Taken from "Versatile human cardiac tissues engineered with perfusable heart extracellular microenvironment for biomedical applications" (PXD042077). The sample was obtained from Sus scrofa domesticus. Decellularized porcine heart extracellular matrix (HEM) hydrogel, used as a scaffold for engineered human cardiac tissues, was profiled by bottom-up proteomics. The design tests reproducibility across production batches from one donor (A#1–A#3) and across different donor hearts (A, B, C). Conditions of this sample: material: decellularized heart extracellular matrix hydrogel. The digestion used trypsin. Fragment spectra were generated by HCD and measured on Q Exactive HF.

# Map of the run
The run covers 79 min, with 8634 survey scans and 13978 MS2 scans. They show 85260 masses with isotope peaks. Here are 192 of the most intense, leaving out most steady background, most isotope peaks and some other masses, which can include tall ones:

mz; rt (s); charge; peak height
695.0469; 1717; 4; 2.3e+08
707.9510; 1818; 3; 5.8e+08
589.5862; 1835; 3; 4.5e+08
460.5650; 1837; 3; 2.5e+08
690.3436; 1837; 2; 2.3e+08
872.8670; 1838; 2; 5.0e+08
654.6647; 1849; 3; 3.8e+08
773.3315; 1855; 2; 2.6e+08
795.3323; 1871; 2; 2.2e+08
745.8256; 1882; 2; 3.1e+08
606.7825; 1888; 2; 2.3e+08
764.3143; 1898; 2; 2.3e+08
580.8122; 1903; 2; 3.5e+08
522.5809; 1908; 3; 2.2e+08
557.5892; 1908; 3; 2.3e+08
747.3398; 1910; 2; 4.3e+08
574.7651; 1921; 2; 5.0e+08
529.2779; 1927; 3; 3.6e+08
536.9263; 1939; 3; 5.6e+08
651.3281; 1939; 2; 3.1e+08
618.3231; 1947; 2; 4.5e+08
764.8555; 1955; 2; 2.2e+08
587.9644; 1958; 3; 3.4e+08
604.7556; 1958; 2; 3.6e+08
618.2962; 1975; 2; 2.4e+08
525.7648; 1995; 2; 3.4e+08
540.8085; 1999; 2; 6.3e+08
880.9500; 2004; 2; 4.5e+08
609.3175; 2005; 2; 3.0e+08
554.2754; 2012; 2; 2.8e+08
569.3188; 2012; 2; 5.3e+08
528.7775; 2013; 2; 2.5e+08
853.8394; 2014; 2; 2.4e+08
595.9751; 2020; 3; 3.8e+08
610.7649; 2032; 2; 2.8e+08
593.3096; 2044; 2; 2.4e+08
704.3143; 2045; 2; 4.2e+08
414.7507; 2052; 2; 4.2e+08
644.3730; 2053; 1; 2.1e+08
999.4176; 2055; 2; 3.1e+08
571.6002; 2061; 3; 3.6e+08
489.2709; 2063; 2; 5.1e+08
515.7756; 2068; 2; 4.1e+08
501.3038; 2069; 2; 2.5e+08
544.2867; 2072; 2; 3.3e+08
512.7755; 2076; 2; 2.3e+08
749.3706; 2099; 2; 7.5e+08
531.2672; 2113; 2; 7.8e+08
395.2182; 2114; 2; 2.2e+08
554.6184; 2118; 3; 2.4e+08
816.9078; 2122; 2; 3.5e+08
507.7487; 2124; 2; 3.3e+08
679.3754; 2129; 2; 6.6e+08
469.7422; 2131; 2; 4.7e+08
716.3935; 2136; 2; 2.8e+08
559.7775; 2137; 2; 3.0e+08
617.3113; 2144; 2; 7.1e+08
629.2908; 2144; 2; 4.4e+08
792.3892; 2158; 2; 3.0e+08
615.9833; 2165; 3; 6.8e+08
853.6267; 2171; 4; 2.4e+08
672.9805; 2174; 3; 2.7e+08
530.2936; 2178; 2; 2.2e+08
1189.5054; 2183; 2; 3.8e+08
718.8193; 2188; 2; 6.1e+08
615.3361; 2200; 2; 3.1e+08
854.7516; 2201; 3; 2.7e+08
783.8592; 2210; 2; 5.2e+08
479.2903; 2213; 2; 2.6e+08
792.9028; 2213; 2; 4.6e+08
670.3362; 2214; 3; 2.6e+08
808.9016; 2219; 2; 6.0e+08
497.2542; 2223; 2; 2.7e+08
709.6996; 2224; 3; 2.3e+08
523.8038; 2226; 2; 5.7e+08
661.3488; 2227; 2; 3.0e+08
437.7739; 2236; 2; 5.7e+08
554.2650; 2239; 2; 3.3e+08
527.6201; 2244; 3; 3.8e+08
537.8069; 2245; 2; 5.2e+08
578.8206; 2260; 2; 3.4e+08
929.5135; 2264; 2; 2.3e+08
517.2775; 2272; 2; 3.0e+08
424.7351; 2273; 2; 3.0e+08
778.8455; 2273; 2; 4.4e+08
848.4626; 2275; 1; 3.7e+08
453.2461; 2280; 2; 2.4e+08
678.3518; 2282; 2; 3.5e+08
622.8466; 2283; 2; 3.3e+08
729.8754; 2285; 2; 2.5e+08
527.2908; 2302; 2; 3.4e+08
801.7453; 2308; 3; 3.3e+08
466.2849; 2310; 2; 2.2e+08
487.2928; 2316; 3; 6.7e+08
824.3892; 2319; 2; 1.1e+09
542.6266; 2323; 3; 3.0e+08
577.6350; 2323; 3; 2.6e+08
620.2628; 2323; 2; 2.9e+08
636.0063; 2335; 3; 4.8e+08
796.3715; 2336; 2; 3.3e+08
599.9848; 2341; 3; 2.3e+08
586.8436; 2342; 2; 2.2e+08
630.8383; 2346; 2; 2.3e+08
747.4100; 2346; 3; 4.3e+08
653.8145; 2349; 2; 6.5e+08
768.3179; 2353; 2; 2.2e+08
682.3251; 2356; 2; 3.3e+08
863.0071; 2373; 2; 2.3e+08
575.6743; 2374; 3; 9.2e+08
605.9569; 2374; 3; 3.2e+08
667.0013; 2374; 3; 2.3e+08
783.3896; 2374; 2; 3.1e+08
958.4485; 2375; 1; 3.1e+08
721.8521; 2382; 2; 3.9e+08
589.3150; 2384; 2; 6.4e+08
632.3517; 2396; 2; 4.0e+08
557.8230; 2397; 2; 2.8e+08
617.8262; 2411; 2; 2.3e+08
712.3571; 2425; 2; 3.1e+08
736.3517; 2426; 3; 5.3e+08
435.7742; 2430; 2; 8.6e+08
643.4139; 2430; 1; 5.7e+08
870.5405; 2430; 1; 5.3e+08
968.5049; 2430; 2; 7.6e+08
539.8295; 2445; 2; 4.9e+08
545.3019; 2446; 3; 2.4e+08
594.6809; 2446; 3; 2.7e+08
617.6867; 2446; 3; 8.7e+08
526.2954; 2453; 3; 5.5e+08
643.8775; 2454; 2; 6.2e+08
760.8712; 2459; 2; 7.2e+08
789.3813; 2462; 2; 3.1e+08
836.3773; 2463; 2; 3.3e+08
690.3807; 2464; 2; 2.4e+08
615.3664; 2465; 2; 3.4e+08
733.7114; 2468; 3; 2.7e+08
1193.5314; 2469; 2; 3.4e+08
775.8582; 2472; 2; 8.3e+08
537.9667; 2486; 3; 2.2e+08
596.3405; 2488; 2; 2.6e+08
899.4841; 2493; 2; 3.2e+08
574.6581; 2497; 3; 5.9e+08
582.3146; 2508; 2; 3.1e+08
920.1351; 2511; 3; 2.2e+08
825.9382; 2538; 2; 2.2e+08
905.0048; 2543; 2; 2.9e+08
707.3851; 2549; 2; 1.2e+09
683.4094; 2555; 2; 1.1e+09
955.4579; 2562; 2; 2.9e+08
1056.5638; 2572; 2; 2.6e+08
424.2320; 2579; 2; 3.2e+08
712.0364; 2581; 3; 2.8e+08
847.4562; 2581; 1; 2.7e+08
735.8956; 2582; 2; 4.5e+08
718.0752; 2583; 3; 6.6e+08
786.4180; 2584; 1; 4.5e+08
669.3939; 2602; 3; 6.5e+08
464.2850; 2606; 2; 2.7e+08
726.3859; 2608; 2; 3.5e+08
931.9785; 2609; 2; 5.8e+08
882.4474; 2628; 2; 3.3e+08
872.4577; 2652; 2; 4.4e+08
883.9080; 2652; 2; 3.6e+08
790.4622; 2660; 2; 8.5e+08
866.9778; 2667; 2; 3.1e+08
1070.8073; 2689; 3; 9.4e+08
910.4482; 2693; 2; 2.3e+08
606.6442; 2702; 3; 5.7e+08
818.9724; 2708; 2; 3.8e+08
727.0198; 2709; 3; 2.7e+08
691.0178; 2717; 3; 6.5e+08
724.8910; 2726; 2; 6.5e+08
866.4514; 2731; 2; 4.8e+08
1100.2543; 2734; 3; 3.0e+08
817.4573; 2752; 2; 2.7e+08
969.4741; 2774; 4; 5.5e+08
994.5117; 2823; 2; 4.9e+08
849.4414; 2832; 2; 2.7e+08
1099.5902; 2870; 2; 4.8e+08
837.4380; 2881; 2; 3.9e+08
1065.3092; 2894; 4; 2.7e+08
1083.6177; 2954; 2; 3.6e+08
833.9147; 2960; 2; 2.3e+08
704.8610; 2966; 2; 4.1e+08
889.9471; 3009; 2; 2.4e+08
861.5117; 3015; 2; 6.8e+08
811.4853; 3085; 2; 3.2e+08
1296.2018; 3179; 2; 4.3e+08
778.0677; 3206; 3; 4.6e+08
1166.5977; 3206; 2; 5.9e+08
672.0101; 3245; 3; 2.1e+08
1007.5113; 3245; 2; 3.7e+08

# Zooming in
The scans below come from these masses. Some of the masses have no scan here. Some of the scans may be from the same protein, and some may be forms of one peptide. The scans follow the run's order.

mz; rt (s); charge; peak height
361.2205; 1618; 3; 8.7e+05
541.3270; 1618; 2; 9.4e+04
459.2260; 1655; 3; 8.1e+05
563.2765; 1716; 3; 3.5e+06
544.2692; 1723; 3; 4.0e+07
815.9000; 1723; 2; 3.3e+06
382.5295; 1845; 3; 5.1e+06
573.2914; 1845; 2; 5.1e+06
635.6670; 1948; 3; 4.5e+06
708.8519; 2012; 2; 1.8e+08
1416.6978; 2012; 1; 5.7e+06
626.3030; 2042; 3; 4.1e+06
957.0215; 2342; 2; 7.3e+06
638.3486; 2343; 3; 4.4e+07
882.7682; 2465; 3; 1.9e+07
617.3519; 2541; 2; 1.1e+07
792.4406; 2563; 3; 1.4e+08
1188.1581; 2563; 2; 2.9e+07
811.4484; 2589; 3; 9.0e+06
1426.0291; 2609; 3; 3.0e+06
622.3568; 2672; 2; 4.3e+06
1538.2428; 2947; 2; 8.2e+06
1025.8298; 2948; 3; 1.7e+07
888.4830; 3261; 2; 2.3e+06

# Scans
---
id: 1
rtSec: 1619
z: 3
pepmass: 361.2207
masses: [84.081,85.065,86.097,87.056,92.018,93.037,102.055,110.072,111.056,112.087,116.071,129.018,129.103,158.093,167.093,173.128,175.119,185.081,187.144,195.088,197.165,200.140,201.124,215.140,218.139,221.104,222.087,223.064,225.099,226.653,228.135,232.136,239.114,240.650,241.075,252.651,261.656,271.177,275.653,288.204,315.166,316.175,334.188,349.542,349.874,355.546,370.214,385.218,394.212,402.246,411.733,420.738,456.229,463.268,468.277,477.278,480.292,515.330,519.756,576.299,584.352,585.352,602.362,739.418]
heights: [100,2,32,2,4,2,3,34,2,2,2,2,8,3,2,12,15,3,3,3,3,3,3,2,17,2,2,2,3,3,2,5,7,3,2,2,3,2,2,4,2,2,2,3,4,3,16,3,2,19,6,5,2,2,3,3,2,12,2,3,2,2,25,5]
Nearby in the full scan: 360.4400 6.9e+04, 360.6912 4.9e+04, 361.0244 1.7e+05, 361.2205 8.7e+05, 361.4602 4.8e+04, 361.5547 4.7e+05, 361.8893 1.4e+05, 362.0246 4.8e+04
Matches:
1) KLTHSLNIR [99%]
Source protein: Titin (A0A8D0P1X1)
Peak labels:
K-NH3 immonium: 84.081
H immonium: 110.072
L/I immonium: 86.097
y5: 602.362
y3: 402.246
y6^2+: 370.214
y1: 175.119
internal-SL-CO: 173.128
y4: 515.330
internal-TH: 239.114
y7-H2O^2+: 411.733
b4-NH3^2+: 232.136
y6: 739.418
y7^2+: 420.738
y2: 288.204
y3-NH3: 385.218
y8-H2O^2+: 468.277
internal-LN-CO: 200.140
y8^2+: 477.278
b4^2+: 240.650
internal-LT-CO: 187.144
internal-HS: 225.099
y1-NH3: 158.093
p-NH3^3+: 355.546
internal-SL: 201.124
internal-LN: 228.135
b5-NH3^2+: 275.653
y2-NH3: 271.177
R-NH3 immonium: 112.087
N immonium: 87.056
y5-H2O: 584.352
internal-SLN: 315.166
internal-TH-H2O: 221.104
b4-NH3: 463.268
b4: 480.292
internal-LT: 215.140

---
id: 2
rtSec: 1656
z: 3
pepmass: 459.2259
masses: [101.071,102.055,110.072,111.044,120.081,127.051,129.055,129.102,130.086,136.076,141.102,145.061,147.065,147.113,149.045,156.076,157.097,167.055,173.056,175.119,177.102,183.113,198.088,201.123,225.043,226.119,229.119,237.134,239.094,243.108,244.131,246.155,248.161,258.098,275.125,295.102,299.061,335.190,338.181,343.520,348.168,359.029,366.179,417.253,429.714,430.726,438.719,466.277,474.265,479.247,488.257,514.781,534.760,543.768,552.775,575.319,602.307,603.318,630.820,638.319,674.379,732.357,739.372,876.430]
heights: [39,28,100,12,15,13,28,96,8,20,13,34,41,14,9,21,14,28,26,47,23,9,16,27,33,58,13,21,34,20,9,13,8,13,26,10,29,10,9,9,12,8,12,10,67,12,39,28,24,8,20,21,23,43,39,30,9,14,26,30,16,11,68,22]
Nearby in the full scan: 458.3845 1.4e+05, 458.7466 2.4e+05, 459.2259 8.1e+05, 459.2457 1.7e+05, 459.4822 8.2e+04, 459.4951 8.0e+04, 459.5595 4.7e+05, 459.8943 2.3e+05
Matches:
1) DGVEVHTGDKYR [99%]
Source protein: Titin (A0A8D0P1X1)
Peak labels:
H immonium: 110.072
internal-GV-CO: 129.102
y6: 739.372
y7-H2O^2+: 429.714
y1: 175.119
y9-H2O^2+: 543.768
y9^2+: 552.775
y7^2+: 438.719
a2: 145.061
y5: 638.319
E immonium: 102.055
y3: 466.277
internal-VE-CO: 201.123
y11^2+: 630.820
b2: 173.056
y7: 876.430
internal-VH: 237.134
y8^2+: 488.257
Y immonium: 136.076
internal-GV: 157.097
internal-VE: 229.119
internal-EVH-H2O: 348.168
internal-EVH: 366.179
a3: 244.131
y2: 338.181
y10^2+: 602.307
y8-H2O^2+: 479.247

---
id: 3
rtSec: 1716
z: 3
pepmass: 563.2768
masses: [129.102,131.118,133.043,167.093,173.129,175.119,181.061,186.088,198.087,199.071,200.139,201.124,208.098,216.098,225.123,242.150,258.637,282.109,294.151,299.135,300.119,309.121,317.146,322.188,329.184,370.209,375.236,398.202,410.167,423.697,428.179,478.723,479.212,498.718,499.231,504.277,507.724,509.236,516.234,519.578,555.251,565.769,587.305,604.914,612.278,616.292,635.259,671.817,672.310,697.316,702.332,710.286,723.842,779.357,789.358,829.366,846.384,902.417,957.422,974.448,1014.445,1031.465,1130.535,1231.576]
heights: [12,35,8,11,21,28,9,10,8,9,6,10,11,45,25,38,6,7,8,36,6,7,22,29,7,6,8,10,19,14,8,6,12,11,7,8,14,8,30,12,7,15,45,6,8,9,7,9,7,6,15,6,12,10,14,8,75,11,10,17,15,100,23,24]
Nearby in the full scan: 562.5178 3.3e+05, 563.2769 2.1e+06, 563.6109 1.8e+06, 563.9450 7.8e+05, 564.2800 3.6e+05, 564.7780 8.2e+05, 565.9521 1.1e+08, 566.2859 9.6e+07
Matches:
1) IQSQTVGQGSDAH[Carbamidomethyl]FR [90%]
Source protein: Titin (A0A8D0P1X1)
Peak labels:
y9: 1031.465
y7: 846.384
internal-QS: 216.098
y4: 587.305
b2: 242.150
internal-SQT-H2O: 299.135
y9^2+: 516.234
y2: 322.188
y1: 175.119
b2-NH3: 225.123
y11: 1231.576
y10: 1130.535
internal-SQT: 317.146
internal-TV-CO: 173.129
y8: 974.448
y9-NH3: 1014.445
y5: 702.332
y10^2+: 565.769
y6: 789.358
y7^2+: 423.697
y9-NH3^2+: 507.724
y13^2+: 723.842
y8-NH3^2+: 479.212
internal-TV: 201.124
y14-NH3^2+: 779.357
y8-NH3: 957.422
internal-GQ: 186.088
y11^2+: 616.292
y12-NH3^2+: 671.817
internal-QS-H2O: 198.087
y7-NH3: 829.366
b3: 329.184
y8-H2O^2+: 478.723
y3^2+: 258.637

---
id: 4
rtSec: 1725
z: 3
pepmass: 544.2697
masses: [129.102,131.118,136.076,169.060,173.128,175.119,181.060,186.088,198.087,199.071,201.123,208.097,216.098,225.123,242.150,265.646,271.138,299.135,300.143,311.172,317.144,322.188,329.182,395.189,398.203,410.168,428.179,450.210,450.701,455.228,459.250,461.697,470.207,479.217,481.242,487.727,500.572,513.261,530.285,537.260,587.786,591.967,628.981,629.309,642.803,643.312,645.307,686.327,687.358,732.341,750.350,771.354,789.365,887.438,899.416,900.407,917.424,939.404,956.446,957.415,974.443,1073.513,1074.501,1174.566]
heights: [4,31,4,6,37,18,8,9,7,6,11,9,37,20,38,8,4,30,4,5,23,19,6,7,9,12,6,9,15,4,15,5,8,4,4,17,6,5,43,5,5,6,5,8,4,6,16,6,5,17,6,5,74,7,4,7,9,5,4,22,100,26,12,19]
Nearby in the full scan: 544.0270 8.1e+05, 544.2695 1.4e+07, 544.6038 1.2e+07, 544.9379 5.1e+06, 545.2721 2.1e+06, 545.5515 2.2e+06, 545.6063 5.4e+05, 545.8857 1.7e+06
Against scan 3, the neutral mass is about 57.02 Da lighter. Shared peaks include scan 3's b2, b3, y1 and y2. Shifted by that mass, divided by the ion's charge: scan 3's y4 to 530.285, y5 to 645.307, y6 to 732.341, y7 to 789.365, y7^2+ to 395.189.
Matches:
1) IQSQTVGQGSDAHFR [99%]
Source protein: Titin (A0A8D0P1X1)
Peak labels:
y9: 974.443
y7: 789.365
y4: 530.285
b2: 242.150
internal-QS: 216.098
internal-TV-CO: 173.128
internal-SQT-H2O: 299.135
y10: 1073.513
internal-SQT: 317.144
y9-NH3: 957.415
b2-NH3: 225.123
y11: 1174.566
y2: 322.188
y1: 175.119
y9^2+: 487.727
y6: 732.341
y5: 645.307
y8-NH3^2+: 450.701
y3: 459.250
internal-TV: 201.123
y8: 917.424
internal-GQ: 186.088
y8-H2O^2+: 450.210
y4^2+: 265.646
y7^2+: 395.189
internal-QS-H2O: 198.087
y13-H2O^2+: 686.327
b3: 329.182
y14-H2O^2+: 750.350
y10^2+: 537.260
y7-H2O: 771.354
y4-NH3: 513.261
y11^2+: 587.786
b3-H2O: 311.172
y8-H2O: 899.416
y12-H2O^2+: 642.803
y9-NH3^2+: 479.217

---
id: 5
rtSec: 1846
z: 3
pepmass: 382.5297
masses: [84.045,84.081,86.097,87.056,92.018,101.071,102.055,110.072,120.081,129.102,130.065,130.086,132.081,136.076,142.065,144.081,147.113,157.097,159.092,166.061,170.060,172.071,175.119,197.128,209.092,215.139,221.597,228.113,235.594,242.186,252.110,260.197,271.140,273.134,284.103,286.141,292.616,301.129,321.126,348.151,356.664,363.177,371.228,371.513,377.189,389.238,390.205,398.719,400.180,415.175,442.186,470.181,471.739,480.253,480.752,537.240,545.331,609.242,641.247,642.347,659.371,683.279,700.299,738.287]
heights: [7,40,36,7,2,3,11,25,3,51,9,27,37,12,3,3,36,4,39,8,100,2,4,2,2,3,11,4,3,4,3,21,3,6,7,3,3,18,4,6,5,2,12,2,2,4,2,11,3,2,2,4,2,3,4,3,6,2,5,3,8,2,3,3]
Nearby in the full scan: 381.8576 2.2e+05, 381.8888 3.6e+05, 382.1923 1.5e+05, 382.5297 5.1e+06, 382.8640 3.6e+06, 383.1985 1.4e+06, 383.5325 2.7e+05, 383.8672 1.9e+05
Matches:
1) WYHNGVELK [99%]
Source protein: Titin (A0A8D0P1X1)
Peak labels:
y1-H2O: 129.102
K-NH3 immonium: 84.081
W immonium: 159.092
L/I immonium: 86.097
y1: 147.113
y1-NH3: 130.086
H immonium: 110.072
y2: 260.197
b4^2+: 301.129
Y immonium: 136.076
y3-H2O: 371.228
E immonium: 102.055
y7^2+: 398.719
y6: 659.371
N immonium: 87.056
E-H2O immonium: 84.045
y5: 545.331
b5-NH3: 641.247
y3: 389.238
y2-H2O: 242.186
internal-GV: 157.097
b5-NH3^2+: 321.126
internal-NGVE: 400.180
y8^2+: 480.253
internal-NGV: 271.140
internal-HN: 252.110
internal-GVE: 286.141
b4-NH3^2+: 292.616
y6-NH3: 642.347
internal-NG: 172.071
internal-YHN: 415.175
y8-NH3^2+: 471.739
y7-NH3^2+: 390.205

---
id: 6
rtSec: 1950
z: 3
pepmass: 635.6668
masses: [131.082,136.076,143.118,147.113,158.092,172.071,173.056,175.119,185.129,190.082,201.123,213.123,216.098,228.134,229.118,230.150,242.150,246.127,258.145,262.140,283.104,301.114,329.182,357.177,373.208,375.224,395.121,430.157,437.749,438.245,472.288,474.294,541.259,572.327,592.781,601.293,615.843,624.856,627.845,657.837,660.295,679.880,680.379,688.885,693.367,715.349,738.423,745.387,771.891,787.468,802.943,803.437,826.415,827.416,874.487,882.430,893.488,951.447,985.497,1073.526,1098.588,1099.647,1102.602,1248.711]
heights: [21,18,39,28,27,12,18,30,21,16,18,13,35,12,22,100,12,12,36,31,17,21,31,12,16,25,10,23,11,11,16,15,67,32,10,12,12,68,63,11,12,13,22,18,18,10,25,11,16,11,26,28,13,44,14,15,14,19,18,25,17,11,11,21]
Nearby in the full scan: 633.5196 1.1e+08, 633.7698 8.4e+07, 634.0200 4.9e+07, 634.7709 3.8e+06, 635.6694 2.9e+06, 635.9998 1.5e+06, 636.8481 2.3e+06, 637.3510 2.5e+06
Matches:
1) DGQEVQPGDRVHIVIDK [99%]
Source protein: Titin (A0A8D0P1X1)
Peak labels:
y11^2+: 624.856
y2: 262.140
y1: 147.113
y14^2+ iso1: 803.437
y14^2+: 802.943
y13^2+: 738.423
y3: 375.224
b4: 430.157
y12-NH3^2+: 680.379
b3: 301.114
y11: 1248.711
y12^2+: 688.885
b2: 173.056
b3-H2O: 283.104
y4: 474.294
y12-H2O^2+: 679.880
internal-QEV: 357.177

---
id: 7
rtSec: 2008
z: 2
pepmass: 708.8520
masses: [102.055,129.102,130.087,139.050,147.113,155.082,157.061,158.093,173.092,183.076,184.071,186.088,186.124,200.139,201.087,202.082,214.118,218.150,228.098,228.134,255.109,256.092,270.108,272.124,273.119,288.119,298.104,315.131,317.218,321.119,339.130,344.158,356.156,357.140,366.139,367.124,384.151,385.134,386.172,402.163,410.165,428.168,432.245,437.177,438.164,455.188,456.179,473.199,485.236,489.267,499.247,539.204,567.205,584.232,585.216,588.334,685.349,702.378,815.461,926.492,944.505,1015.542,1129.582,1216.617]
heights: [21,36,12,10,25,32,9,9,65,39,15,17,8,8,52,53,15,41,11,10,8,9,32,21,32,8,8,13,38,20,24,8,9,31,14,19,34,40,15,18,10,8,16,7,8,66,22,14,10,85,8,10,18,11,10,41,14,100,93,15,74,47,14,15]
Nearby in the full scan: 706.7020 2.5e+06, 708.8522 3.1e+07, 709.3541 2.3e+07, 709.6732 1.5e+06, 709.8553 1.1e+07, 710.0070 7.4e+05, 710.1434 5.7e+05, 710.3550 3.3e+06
Matches:
1) EASNAEINVGDVAK [99%]
Source protein: Titin (A0A8D0P1X1)
Peak labels:
y7: 702.378
y8: 815.461
y5: 489.267
y9: 944.505
b5-H2O: 455.188
a2: 173.092
internal-SN: 202.082
b2: 201.087
y10: 1015.542
y6: 588.334
y2: 218.150
b4-NH3: 385.134
b2-H2O: 183.076
y3: 317.218
y1-H2O: 129.102
b4-H2O: 384.151
b3-H2O: 270.108
internal-ASN: 273.119
y1: 147.113
a1: 102.055
internal-VGD: 272.124
b4: 402.163
internal-NA: 186.088
y4: 432.245
internal-SN-H2O: 184.071
y9-H2O: 926.492
y12: 1216.617
internal-NV: 214.118
y7-NH3: 685.349
y11: 1129.582
b5: 473.199
internal-NAE: 315.131
y1-NH3: 130.087
b6-H2O: 584.232
b6-NH3: 585.216
internal-IN: 228.134
internal-NA-CO: 158.093
internal-ASN-H2O: 255.109
internal-NV-CO: 186.124
internal-ASNA: 344.158
b3: 288.119
y2-H2O: 200.139

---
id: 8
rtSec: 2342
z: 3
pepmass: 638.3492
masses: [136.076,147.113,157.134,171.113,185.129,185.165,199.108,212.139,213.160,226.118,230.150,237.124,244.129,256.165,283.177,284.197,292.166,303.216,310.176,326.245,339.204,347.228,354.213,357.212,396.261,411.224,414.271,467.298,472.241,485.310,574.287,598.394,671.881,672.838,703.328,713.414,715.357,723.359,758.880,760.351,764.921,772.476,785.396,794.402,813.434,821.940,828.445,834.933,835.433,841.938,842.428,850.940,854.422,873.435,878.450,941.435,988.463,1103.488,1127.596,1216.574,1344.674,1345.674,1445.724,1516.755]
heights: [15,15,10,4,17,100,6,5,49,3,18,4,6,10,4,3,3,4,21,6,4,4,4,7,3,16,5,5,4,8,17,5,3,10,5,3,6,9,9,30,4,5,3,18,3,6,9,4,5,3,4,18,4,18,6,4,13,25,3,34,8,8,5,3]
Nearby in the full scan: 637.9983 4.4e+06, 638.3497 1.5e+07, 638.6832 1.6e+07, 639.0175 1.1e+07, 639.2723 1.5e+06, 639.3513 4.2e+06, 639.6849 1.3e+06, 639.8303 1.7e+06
Matches:
1) LVIAATKLDDIGEYTYK [99%]
Source protein: Titin (A0A8D0P1X1)
Peak labels:
a2: 185.165
b2: 213.160
y10: 1216.574
y6: 760.351
y9: 1103.488
y2: 310.176
y14^2+: 794.402
y15^2+: 850.940
y7: 873.435
internal-TK: 230.150
internal-IA: 185.129
y4: 574.287
y3: 411.224
Y immonium: 136.076
y1: 147.113
y8: 988.463
internal-IAA: 256.165
y11^2+: 672.838
internal-IA-CO: 157.134
y13^2+: 758.880
y12^2+: 723.359
y11 iso1: 1345.674
y11: 1344.674
internal-KLD: 357.212
internal-AAT: 244.129
b3: 326.245
y5: 703.328
internal-TK-H2O: 212.139
y12: 1445.724
internal-ATKL: 414.271
y15-NH3^2+: 842.428
internal-IG: 171.113
internal-KLDD: 472.241
y13: 1516.755
y14-H2O^2+: 785.396
y15-H2O^2+: 841.938
y2-H2O: 292.166
internal-VIA: 284.197
internal-AAT-H2O: 226.118

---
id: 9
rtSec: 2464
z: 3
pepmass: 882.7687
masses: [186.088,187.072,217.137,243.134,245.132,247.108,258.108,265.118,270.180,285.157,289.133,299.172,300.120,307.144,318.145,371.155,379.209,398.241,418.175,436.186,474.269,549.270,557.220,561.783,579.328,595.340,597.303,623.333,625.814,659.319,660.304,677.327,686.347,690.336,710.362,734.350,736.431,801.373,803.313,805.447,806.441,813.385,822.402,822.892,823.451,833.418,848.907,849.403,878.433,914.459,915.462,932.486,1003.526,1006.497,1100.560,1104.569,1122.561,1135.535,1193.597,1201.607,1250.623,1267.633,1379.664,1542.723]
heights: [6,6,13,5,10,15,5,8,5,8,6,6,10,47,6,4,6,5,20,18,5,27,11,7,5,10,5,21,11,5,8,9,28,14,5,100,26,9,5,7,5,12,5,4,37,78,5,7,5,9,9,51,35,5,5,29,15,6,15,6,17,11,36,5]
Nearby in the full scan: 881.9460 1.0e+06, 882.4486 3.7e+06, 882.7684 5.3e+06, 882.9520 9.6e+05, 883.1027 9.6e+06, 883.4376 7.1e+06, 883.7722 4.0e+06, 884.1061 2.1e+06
Matches:
1) LMLQHISPSDAGEYTAVVGQLEC[Carbamidomethyl]K [99%]
Source protein: Titin (A0A8D0P1X1)
Peak labels:
y6: 734.350
y7: 833.418
y8: 932.486
y2: 307.144
b7: 823.451
b13: 1379.664
y9: 1003.526
y10: 1104.569
y4: 549.270
b5: 623.333
y3-H2O: 418.175
y3: 436.186
b12: 1250.623
internal-YT-H2O: 247.108
b11: 1193.597
b10: 1122.561
b13^2+: 690.336
a2: 217.137
b15-H2O^2+: 813.385
y11: 1267.633
internal-PSDAGE: 557.220
b12^2+: 625.814
a5: 595.340
b2: 245.132
internal-PSD: 300.120
y8-NH3: 915.462
y5: 677.327
y5-NH3: 660.304
internal-VGQ: 285.157
internal-YT: 265.118
b16-NH3^2+: 849.403
b10^2+: 561.783
internal-DA: 187.072
internal-GQL: 299.172
internal-GQ: 186.088
internal-LQH: 379.209
y2-H2O: 289.133
b16-H2O^2+: 848.907
internal-AVV: 270.180
y5-H2O: 659.319
b14: 1542.723
internal-VGQL: 398.241
internal-LE: 243.134
b11^2+: 597.303
internal-AGE: 258.108
internal-PSDA: 371.155

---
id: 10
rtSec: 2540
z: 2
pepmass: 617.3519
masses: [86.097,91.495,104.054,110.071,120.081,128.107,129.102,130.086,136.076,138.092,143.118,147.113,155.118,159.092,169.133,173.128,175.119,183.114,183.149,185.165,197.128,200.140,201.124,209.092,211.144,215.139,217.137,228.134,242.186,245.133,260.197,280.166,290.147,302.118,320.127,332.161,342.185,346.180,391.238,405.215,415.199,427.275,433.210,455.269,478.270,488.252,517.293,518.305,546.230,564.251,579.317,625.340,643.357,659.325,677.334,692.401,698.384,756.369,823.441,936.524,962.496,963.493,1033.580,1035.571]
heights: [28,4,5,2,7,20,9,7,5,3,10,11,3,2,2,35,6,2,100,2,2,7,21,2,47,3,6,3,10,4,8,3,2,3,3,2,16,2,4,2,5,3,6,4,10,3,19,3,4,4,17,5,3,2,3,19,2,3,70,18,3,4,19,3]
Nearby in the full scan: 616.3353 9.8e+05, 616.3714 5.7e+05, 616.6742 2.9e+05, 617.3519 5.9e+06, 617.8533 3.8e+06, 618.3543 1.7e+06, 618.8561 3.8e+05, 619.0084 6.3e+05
Matches:
1) VTPIMITSMLK [99%]
Source protein: Titin (A0A8D0P1X1)
Peak labels:
internal-PI-CO: 183.149
y7: 823.441
internal-PI: 211.144
a2: 173.128
L/I immonium: 86.097
b2: 201.124
y6: 692.401
y9^2+: 517.293
y9: 1033.580
y8: 936.524
y5: 579.317
internal-PIM: 342.185
y1: 147.113
y2-H2O: 242.186
y4: 478.270
y1-H2O: 129.102
y2: 260.197
y1-NH3: 130.086
internal-MITS: 433.210
internal-IM-CO: 217.137
M immonium: 104.054
internal-IM: 245.133
internal-PIMI: 455.269
y3: 391.238
internal-TSM: 320.127
internal-TSM-H2O: 302.118
b3-H2O: 280.166
internal-IT: 215.139
b2-H2O: 183.114
internal-IT-H2O: 197.128
internal-MIT: 346.180

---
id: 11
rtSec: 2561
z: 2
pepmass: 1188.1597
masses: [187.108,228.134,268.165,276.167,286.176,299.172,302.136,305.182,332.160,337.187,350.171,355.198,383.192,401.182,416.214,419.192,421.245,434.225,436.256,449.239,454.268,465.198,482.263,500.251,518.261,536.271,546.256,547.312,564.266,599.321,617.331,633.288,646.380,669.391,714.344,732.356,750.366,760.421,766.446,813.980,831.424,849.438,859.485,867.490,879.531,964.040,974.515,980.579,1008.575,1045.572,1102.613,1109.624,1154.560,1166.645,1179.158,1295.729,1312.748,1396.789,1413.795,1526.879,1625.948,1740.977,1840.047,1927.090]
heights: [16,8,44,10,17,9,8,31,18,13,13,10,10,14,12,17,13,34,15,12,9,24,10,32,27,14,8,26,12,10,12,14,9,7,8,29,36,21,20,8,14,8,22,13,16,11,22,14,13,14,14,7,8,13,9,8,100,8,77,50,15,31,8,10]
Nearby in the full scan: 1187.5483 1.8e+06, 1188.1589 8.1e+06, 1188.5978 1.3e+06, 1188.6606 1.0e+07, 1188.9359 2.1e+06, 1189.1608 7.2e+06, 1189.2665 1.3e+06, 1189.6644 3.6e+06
Matches:
1) VSVYSVDVITPLKDVNVIEGTK [99%]
Source protein: Titin (A0A8D0P1X1)
Peak labels:
y12: 1312.748
y13: 1413.795
y14: 1526.879
b3-H2O: 268.165
b7: 750.366
y4: 434.225
y16: 1740.977
y3: 305.182
b7-H2O: 732.356
b5-H2O: 518.261
y5: 547.312
internal-YSVD: 465.198
y9: 974.515
y8: 859.485
y7: 760.421
internal-SVY-H2O: 332.160
b3: 286.176
b2: 187.108
y15: 1625.948
b8-H2O: 831.424
y19^2+: 1045.572
y10: 1102.613
b5: 536.271
internal-SVY: 350.171
a4: 421.245
b4: 449.239
y4-H2O: 416.214
b6-H2O: 617.331
y18^2+: 964.040
y18: 1927.090
internal-PLKD: 454.268
y6: 646.380
p-H2O^2+: 1179.158
y17: 1840.047
b8: 849.438
internal-SVD: 302.136
y12-NH3: 1295.729

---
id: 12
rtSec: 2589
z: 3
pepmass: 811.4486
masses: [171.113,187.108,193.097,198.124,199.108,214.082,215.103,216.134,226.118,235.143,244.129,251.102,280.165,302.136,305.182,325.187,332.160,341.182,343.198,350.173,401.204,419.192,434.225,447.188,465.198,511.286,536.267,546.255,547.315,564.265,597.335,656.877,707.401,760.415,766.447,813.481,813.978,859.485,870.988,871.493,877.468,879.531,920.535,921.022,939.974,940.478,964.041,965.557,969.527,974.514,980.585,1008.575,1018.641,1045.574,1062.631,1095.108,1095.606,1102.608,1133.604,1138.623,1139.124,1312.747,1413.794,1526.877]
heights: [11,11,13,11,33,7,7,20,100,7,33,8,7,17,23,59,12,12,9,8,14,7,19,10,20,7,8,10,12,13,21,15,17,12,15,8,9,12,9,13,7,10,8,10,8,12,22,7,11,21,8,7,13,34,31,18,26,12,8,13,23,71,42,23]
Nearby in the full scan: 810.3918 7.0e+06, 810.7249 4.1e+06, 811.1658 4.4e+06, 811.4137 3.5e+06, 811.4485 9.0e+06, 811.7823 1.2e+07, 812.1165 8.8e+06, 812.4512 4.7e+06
Against scan 11, this peptide measures about 57.02 Da heavier. Shared peaks include that scan's y8, y9, y10, y12, y13, y14, y18^2+ and y19^2+. Moved by the same mass: that scan's b2 to 244.129, b3 to 343.198.
Matches:
1) [Carbamidomethyl]-VSVYSVDVITPLKDVNVIEGTK [85%]
2) something else [15%]
Source protein: Titin (A0A8D0P1X1)
Peak labels:
b2-H2O: 226.118
y12: 1312.747
b3-H2O: 325.187
y13: 1413.794
y19^2+: 1045.574
internal-TP: 199.108
b2: 244.129
y20^2+ iso1: 1095.606
y21^2+ iso1: 1139.124
y14: 1526.877
y3: 305.182
y18^2+: 964.041
y9: 974.514
a2: 216.134
internal-YSVD: 465.198
y4: 434.225
y20^2+: 1095.108
internal-SVD: 302.136
y13^2+: 707.401
y12^2+: 656.877
internal-SVDV: 401.204
y21^2+: 1138.623
y16^2+ iso1: 871.493
y7: 760.415
y8: 859.485
internal-SVY-H2O: 332.160
y10: 1102.608
internal-TP-CO: 171.113
internal-SV: 187.108
y16^2+: 870.988
y15^2+ iso1: 813.978
b3: 343.198
internal-SVY: 350.173
internal-YS: 251.102
y15^2+: 813.481
internal-VD: 215.103

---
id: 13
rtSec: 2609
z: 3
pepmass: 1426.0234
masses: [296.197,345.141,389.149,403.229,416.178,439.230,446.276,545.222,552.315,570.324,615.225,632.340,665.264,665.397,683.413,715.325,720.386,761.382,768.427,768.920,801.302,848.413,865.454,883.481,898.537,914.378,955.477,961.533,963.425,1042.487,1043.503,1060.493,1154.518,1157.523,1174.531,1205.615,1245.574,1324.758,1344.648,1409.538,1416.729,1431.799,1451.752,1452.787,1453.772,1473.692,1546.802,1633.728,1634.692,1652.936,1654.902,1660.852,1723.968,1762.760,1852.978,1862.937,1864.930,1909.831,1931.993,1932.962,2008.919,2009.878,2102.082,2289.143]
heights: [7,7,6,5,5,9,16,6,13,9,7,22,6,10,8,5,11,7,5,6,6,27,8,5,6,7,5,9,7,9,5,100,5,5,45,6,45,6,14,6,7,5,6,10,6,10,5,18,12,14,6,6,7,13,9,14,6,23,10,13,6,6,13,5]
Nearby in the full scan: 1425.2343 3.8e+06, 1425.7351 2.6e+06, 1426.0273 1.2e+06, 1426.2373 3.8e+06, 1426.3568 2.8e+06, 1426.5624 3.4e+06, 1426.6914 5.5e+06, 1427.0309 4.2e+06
Matches:
1) LTVAGGAISKPLTDQTVAESQEAVFEC[Carbamidomethyl]EVANPDSEGEWLK [99%]
Source protein: Titin (A0A8D0P1X1)
Peak labels:
y9: 1060.493
y10: 1174.531
y11: 1245.574
y7: 848.413
y16: 1909.831
y5: 632.340
y14: 1633.728
y3: 446.276
y12: 1344.648
b17: 1652.936
b7-H2O: 552.315
y15: 1762.760
b8-H2O: 665.397
y13: 1473.692
b15: 1452.787
y9-H2O: 1042.487
b19: 1852.978
b7: 570.324
b20-H2O^2+: 961.533
b8: 683.413
b3-H2O: 296.197
b18: 1723.968
internal-PDSEGE: 615.225
y8: 963.425
y6: 761.382
internal-TDQ: 345.141
b10: 898.537
b14: 1324.758
y17: 2008.919
internal-C[Carbamidomethyl]EV: 389.149
b16-NH3^2+: 768.920
y10-NH3: 1157.523
b16-H2O^2+: 768.427
internal-AESQ: 416.178

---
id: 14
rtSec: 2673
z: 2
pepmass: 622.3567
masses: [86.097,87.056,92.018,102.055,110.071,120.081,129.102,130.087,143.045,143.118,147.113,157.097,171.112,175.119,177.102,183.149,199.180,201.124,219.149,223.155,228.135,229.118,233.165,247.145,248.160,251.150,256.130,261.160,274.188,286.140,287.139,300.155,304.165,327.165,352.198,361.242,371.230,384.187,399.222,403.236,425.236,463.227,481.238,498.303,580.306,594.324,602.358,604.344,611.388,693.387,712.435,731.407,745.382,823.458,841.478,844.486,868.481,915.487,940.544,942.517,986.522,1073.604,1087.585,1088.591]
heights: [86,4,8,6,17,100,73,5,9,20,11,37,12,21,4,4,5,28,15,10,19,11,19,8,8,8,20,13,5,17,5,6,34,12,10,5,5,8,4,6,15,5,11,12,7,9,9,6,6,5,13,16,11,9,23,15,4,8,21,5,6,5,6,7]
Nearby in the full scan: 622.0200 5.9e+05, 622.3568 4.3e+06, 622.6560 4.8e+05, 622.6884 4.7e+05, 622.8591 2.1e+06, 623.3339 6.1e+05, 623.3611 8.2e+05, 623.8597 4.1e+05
Matches:
1) [Carbamyl]-LFVETLHITK [85%]
2) something else [15%]
Source protein: Titin (A0A8D0P1X1)
Peak labels:
F immonium: 120.081
L/I immonium: 86.097
a1: 129.102
b1: 157.097
b2: 304.165
internal-VE-CO: 201.124
y7: 841.478
y8: 940.544
H immonium: 110.071
internal-FV-CO: 219.149
y6: 712.435
y4: 498.303
y1: 147.113
internal-VE: 229.118
internal-ETLH: 481.238
internal-LH-CO: 223.155
internal-TLH: 352.198
internal-LH: 251.150
internal-FV: 247.145
y2: 248.160
y5: 611.388
E immonium: 102.055
b3: 403.236
y3: 361.242
y1-NH3: 130.087

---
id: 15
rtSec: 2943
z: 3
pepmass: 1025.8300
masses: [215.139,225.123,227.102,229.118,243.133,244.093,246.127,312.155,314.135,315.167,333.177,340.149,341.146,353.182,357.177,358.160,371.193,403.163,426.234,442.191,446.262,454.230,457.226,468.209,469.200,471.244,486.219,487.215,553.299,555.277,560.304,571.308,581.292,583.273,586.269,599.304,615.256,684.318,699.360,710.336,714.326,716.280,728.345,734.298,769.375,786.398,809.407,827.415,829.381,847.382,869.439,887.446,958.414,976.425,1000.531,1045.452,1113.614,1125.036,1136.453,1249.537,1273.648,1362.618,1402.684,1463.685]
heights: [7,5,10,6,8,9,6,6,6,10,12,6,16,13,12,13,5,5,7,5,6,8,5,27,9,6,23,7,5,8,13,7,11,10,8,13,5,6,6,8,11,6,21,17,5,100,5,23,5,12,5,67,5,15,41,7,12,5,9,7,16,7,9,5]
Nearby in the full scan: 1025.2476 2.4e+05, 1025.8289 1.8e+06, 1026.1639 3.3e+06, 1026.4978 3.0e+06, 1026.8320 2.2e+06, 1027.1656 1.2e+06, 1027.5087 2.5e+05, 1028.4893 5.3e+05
Matches:
1) ELQDIEVPESFSGELEC[Carbamidomethyl]IITPENIEGK [99%]
Source protein: Titin (A0A8D0P1X1)
Peak labels:
y7: 786.398
y8: 887.446
y9: 1000.531
b4-H2O: 468.209
b7: 827.415
b4: 486.219
b6: 728.345
y11: 1273.648
internal-PEN: 341.146
b5: 599.304
y5: 560.304
b3-H2O: 353.182
internal-DIE: 358.160
internal-LQD: 357.177
y3: 333.177
y10: 1113.614
b5-H2O: 581.292
internal-PENIE: 583.273
internal-PE: 227.102
y3-H2O: 315.167
internal-QD: 244.093
y12: 1402.684
internal-PENI: 454.230
b2: 243.133
b6-H2O: 710.336
a2: 215.139
a5: 571.308
internal-PES: 314.135
internal-DI: 229.118
y4: 446.262
internal-DIE-H2O: 340.149
y20^2+: 1125.036
b7-H2O: 809.407
b3: 371.193
y8-H2O: 869.439
b2-H2O: 225.123
internal-LEC[Carbamidomethyl]: 403.163
internal-TPEN: 442.191
internal-DIEV: 457.226
y7-NH3: 769.375

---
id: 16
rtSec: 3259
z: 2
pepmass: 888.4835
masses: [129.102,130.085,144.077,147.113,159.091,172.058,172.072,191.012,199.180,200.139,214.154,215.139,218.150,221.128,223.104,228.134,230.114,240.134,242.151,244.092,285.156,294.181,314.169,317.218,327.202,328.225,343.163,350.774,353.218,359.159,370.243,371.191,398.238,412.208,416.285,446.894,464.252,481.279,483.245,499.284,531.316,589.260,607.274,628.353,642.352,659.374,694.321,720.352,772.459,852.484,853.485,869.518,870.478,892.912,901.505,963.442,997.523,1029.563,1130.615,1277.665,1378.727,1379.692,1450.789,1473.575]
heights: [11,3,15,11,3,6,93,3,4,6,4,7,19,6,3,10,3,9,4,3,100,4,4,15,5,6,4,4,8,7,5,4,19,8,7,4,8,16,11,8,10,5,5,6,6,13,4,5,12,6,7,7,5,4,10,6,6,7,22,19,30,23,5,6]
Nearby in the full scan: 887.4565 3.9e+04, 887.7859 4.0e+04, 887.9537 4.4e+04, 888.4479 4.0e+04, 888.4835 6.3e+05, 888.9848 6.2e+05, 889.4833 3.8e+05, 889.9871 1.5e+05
Matches:
1) [Carbamyl]-QLITFTQELQDVVAK [90%]
Source protein: Titin (A0A8D0P1X1)
Peak labels:
b2: 285.156
b1: 172.072
y12: 1378.727
y10: 1130.615
y11: 1277.665
y2: 218.150
b3: 398.238
b4-H2O: 481.279
a1: 144.077
y3: 317.218
y6: 659.374
y7: 772.459
y1: 147.113
y1-H2O: 129.102
y5: 531.316
y8: 901.505
b4: 499.284
internal-IT: 215.139
y4: 416.285
y9: 1029.563
internal-TQE: 359.159
b5-H2O: 628.353
internal-LIT: 328.225
y2-H2O: 200.139
y6-NH3: 642.352
a3: 370.243
internal-LQ: 242.151
internal-QDV: 343.163
internal-QEL: 371.191
internal-LQ-CO: 214.154
internal-DVV: 314.169
internal-TQ: 230.114
internal-QD: 244.092
y1-NH3: 130.085

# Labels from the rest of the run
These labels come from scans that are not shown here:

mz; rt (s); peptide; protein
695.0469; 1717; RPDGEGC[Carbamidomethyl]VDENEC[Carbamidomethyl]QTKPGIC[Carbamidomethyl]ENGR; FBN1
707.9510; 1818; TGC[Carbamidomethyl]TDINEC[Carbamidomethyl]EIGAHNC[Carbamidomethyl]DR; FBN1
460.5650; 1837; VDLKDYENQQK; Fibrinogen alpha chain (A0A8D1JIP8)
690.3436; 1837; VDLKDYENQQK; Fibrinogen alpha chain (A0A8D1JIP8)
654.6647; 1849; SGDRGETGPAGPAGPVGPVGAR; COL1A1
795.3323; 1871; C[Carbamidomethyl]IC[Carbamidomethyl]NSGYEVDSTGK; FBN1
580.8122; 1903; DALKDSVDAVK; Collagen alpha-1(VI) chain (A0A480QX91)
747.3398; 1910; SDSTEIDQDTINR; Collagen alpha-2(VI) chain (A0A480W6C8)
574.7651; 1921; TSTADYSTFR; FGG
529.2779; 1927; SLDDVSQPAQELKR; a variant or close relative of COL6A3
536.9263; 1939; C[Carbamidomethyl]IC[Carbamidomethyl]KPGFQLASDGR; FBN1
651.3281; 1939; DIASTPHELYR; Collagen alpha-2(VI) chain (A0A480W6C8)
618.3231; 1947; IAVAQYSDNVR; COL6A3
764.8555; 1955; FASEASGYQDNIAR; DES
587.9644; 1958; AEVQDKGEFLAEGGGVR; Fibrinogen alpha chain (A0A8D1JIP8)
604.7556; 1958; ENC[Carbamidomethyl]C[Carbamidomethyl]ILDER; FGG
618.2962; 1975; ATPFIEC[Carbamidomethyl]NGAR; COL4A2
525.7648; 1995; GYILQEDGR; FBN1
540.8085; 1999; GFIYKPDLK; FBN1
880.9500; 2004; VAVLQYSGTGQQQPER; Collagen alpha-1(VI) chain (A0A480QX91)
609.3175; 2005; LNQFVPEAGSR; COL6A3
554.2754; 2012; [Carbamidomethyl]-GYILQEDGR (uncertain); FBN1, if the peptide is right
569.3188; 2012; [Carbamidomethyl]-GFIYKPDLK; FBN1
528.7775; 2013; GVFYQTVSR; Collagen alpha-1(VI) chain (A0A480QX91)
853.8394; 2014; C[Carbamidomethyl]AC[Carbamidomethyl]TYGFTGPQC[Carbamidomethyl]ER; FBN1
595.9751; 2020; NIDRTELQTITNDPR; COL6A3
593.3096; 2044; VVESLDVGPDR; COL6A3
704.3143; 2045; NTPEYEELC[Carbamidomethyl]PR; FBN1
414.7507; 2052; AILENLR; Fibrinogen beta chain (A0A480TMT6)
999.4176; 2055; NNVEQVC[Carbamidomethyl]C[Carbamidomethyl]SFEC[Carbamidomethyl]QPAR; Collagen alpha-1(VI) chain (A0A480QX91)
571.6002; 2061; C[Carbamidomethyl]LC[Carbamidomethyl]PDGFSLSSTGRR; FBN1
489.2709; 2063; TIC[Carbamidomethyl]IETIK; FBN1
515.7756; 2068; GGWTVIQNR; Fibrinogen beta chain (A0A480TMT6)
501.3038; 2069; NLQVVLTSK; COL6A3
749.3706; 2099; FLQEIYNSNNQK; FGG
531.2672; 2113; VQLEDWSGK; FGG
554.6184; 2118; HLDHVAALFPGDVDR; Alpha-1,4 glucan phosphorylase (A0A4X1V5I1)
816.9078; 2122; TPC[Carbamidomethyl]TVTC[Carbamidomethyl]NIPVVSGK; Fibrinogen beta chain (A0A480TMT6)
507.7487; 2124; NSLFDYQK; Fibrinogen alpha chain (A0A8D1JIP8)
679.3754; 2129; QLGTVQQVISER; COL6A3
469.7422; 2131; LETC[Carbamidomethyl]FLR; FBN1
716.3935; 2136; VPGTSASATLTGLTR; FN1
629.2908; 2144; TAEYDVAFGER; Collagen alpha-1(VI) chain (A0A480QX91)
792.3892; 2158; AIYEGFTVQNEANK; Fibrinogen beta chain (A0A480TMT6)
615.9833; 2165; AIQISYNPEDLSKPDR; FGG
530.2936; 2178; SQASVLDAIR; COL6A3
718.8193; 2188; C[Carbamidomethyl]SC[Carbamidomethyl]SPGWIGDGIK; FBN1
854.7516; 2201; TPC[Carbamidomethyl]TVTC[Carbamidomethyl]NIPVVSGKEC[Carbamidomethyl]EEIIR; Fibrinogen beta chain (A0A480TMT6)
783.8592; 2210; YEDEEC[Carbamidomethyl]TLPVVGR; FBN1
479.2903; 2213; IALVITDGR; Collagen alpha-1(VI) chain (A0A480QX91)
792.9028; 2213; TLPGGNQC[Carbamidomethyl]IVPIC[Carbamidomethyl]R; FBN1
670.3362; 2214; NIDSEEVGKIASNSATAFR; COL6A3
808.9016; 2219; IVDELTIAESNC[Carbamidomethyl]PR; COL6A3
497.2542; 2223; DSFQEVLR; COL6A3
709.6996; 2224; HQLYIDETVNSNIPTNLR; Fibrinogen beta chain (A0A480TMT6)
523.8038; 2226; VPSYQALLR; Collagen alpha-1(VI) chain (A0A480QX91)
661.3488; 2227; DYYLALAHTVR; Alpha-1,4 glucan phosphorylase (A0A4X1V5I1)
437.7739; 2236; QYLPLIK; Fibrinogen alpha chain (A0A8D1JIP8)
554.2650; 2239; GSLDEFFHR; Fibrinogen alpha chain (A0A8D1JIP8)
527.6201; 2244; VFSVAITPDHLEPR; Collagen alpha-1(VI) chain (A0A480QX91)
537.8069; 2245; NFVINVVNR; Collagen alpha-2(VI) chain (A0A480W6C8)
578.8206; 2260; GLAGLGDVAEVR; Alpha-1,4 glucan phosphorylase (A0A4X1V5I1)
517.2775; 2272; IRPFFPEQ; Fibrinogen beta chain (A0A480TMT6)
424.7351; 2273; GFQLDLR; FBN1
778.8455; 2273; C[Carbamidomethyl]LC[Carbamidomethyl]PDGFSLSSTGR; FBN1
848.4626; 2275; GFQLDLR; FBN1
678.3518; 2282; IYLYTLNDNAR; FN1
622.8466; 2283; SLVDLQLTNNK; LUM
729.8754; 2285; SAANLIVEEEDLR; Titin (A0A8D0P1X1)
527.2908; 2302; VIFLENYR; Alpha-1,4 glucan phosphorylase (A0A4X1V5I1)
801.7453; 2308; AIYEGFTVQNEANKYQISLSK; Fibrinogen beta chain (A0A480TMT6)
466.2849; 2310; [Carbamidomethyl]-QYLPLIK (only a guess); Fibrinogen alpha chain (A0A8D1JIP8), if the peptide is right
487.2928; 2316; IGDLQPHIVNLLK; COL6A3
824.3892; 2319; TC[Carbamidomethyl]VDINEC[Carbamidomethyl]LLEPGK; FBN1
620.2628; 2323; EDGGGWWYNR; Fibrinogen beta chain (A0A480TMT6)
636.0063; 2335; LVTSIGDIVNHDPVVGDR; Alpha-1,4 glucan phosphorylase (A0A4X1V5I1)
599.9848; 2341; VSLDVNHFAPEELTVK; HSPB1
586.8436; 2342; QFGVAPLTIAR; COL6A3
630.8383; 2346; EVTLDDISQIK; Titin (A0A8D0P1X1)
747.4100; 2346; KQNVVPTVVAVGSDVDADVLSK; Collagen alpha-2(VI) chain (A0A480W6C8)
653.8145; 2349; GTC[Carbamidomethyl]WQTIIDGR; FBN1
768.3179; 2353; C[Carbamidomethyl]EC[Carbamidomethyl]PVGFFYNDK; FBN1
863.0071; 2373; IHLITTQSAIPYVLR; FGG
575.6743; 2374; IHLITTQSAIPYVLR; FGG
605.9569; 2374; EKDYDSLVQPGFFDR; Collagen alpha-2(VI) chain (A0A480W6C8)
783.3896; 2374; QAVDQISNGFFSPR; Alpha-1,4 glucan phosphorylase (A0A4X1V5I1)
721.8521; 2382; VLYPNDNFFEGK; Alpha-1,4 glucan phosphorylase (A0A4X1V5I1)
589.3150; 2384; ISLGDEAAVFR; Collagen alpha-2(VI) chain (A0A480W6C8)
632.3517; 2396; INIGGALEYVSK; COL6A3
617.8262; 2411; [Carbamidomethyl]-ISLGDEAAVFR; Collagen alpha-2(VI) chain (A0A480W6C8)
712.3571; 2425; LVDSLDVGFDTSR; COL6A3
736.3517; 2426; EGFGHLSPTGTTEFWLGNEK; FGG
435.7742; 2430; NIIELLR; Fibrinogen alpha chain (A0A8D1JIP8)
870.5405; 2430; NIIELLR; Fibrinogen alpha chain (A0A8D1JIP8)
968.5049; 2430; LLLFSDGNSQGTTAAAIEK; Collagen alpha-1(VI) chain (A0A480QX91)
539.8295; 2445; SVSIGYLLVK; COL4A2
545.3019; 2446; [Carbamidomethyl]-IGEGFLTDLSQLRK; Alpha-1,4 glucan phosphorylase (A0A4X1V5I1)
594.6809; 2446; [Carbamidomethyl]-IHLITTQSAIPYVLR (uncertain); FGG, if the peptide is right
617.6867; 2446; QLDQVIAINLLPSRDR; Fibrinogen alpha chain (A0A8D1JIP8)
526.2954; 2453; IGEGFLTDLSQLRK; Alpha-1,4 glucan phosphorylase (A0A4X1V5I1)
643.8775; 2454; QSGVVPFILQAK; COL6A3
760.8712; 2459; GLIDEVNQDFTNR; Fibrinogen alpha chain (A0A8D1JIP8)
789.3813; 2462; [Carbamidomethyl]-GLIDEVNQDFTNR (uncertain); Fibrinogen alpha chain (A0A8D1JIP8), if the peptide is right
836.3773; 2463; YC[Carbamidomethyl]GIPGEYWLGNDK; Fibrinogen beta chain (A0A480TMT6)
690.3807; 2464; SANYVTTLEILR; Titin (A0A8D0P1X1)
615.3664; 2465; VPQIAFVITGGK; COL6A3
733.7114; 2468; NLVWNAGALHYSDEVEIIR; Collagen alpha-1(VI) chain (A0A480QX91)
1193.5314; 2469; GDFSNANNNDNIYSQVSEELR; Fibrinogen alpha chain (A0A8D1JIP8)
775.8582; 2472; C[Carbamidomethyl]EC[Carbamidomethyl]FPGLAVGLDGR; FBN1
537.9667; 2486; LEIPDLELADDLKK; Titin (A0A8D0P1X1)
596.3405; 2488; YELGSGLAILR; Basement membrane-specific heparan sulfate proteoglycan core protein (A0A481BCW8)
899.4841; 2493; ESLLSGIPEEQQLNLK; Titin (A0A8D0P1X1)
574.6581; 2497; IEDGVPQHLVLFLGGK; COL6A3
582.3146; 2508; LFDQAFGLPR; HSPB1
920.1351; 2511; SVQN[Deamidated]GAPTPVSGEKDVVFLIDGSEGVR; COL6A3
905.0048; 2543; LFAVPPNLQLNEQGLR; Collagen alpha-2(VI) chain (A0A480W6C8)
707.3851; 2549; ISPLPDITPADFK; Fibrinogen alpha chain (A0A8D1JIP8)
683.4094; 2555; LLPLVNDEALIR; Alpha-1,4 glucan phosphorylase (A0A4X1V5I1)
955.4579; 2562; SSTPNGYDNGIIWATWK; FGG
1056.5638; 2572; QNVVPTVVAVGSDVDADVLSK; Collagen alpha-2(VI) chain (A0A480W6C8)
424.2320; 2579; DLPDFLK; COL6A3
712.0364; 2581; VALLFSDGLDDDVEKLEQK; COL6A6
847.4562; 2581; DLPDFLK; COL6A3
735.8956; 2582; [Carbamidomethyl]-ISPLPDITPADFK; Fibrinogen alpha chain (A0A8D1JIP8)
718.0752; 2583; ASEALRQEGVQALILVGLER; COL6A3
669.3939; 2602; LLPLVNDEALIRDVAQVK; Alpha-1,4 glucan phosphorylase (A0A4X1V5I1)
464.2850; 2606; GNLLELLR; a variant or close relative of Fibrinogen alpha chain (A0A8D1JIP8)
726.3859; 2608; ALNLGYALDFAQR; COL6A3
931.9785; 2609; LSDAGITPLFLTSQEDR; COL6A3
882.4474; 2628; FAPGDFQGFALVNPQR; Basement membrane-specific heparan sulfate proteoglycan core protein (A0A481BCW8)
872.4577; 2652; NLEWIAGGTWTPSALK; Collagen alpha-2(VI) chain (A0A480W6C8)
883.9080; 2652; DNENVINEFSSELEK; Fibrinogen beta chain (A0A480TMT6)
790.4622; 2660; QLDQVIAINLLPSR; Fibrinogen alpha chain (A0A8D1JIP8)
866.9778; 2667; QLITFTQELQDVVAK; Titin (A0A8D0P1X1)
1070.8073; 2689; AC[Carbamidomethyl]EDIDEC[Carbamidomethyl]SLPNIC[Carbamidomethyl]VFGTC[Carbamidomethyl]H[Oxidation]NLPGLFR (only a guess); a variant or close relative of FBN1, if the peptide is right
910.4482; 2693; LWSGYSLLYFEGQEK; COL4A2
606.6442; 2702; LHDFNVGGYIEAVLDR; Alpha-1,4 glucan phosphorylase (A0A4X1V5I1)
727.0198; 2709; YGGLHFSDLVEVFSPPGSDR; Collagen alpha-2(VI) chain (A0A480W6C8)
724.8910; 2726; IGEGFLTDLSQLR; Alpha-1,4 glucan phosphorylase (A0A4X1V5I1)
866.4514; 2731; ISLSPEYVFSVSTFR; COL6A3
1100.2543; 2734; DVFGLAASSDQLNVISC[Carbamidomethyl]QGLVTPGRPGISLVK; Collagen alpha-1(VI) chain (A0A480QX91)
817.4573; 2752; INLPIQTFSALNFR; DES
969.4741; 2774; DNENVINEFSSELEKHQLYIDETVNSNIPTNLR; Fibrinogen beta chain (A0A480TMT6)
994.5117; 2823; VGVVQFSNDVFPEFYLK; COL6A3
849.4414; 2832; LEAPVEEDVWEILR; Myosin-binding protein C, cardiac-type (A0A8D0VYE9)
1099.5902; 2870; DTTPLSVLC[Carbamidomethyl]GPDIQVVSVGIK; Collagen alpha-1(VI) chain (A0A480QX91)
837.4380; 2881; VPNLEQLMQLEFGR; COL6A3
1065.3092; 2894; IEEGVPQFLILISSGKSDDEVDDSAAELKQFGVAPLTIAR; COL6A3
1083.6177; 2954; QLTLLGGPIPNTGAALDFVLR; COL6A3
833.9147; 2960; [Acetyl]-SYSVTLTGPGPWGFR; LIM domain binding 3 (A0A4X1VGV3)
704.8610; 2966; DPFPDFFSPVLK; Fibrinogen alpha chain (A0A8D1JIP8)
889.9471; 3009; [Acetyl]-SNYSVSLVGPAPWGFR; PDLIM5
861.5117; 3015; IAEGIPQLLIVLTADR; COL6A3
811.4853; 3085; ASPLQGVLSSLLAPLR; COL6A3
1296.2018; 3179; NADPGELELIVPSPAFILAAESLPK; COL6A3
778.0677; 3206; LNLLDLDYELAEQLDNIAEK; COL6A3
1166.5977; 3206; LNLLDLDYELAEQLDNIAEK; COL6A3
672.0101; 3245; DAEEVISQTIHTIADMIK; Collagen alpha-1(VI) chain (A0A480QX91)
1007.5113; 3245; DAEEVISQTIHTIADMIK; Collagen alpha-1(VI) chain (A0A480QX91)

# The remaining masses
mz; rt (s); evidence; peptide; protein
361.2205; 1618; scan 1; KLTHSLNIR; Titin (A0A8D0P1X1)
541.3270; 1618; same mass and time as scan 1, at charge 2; KLTHSLNIR; Titin (A0A8D0P1X1)
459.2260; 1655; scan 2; DGVEVHTGDKYR; Titin (A0A8D0P1X1)
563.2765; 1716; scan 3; IQSQTVGQGSDAH[Carbamidomethyl]FR; Titin (A0A8D0P1X1)
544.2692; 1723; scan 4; IQSQTVGQGSDAHFR; Titin (A0A8D0P1X1)
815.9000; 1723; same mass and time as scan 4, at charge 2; IQSQTVGQGSDAHFR; Titin (A0A8D0P1X1)
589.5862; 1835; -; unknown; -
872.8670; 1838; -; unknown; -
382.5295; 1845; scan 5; WYHNGVELK; Titin (A0A8D0P1X1)
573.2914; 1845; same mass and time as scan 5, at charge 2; WYHNGVELK; Titin (A0A8D0P1X1)
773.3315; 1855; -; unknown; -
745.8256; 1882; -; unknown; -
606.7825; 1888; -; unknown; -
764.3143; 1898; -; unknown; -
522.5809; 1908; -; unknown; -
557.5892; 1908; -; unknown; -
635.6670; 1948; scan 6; DGQEVQPGDRVHIVIDK; Titin (A0A8D0P1X1)
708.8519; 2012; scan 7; EASNAEINVGDVAK; Titin (A0A8D0P1X1)
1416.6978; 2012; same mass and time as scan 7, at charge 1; EASNAEINVGDVAK; Titin (A0A8D0P1X1)
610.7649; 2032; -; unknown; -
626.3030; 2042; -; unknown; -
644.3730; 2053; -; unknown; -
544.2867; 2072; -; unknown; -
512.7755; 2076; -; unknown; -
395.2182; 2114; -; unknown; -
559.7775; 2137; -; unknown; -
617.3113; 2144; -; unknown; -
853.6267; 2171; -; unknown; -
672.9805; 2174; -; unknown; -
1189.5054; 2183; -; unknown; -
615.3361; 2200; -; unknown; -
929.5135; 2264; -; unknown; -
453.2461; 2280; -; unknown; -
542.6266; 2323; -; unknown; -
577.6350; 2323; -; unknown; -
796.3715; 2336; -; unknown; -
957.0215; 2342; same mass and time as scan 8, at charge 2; LVIAATKLDDIGEYTYK; Titin (A0A8D0P1X1)
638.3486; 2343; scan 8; LVIAATKLDDIGEYTYK; Titin (A0A8D0P1X1)
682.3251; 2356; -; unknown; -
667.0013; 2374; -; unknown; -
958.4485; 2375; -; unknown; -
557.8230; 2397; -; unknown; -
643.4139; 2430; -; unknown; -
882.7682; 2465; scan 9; LMLQHISPSDAGEYTAVVGQLEC[Carbamidomethyl]K; Titin (A0A8D0P1X1)
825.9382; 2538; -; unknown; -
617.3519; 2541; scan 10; VTPIMITSMLK; Titin (A0A8D0P1X1)
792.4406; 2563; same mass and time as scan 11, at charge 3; VSVYSVDVITPLKDVNVIEGTK; Titin (A0A8D0P1X1)
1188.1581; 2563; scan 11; VSVYSVDVITPLKDVNVIEGTK; Titin (A0A8D0P1X1)
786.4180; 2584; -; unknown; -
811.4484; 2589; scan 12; [Carbamidomethyl]-VSVYSVDVITPLKDVNVIEGTK; Titin (A0A8D0P1X1)
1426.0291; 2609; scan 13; LTVAGGAISKPLTDQTVAESQEAVFEC[Carbamidomethyl]EVANPDSEGEWLK; Titin (A0A8D0P1X1)
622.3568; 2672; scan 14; [Carbamyl]-LFVETLHITK; Titin (A0A8D0P1X1)
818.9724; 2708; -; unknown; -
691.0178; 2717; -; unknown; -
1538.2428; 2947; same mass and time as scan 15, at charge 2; ELQDIEVPESFSGELEC[Carbamidomethyl]IITPENIEGK; Titin (A0A8D0P1X1)
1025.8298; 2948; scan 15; ELQDIEVPESFSGELEC[Carbamidomethyl]IITPENIEGK; Titin (A0A8D0P1X1)
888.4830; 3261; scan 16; [Carbamyl]-QLITFTQELQDVVAK; Titin (A0A8D0P1X1)

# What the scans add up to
- Scans 1, 2, 3, 4, 5, 6, 7, 8, 9, 10, 11, 12, 13, 14, 15 and 16: 14 peptides of Titin (A0A8D0P1X1). These scans cover residues 2034-2048, 2122-2136, 2160-2171, 2222-2257, 2341-2357, 2390-2411, 2565-2604, 2626-2642, 2801-2824, 2827-2836, 2916-2926, 2970-2978 and 3581-3594 of its 27034 residues.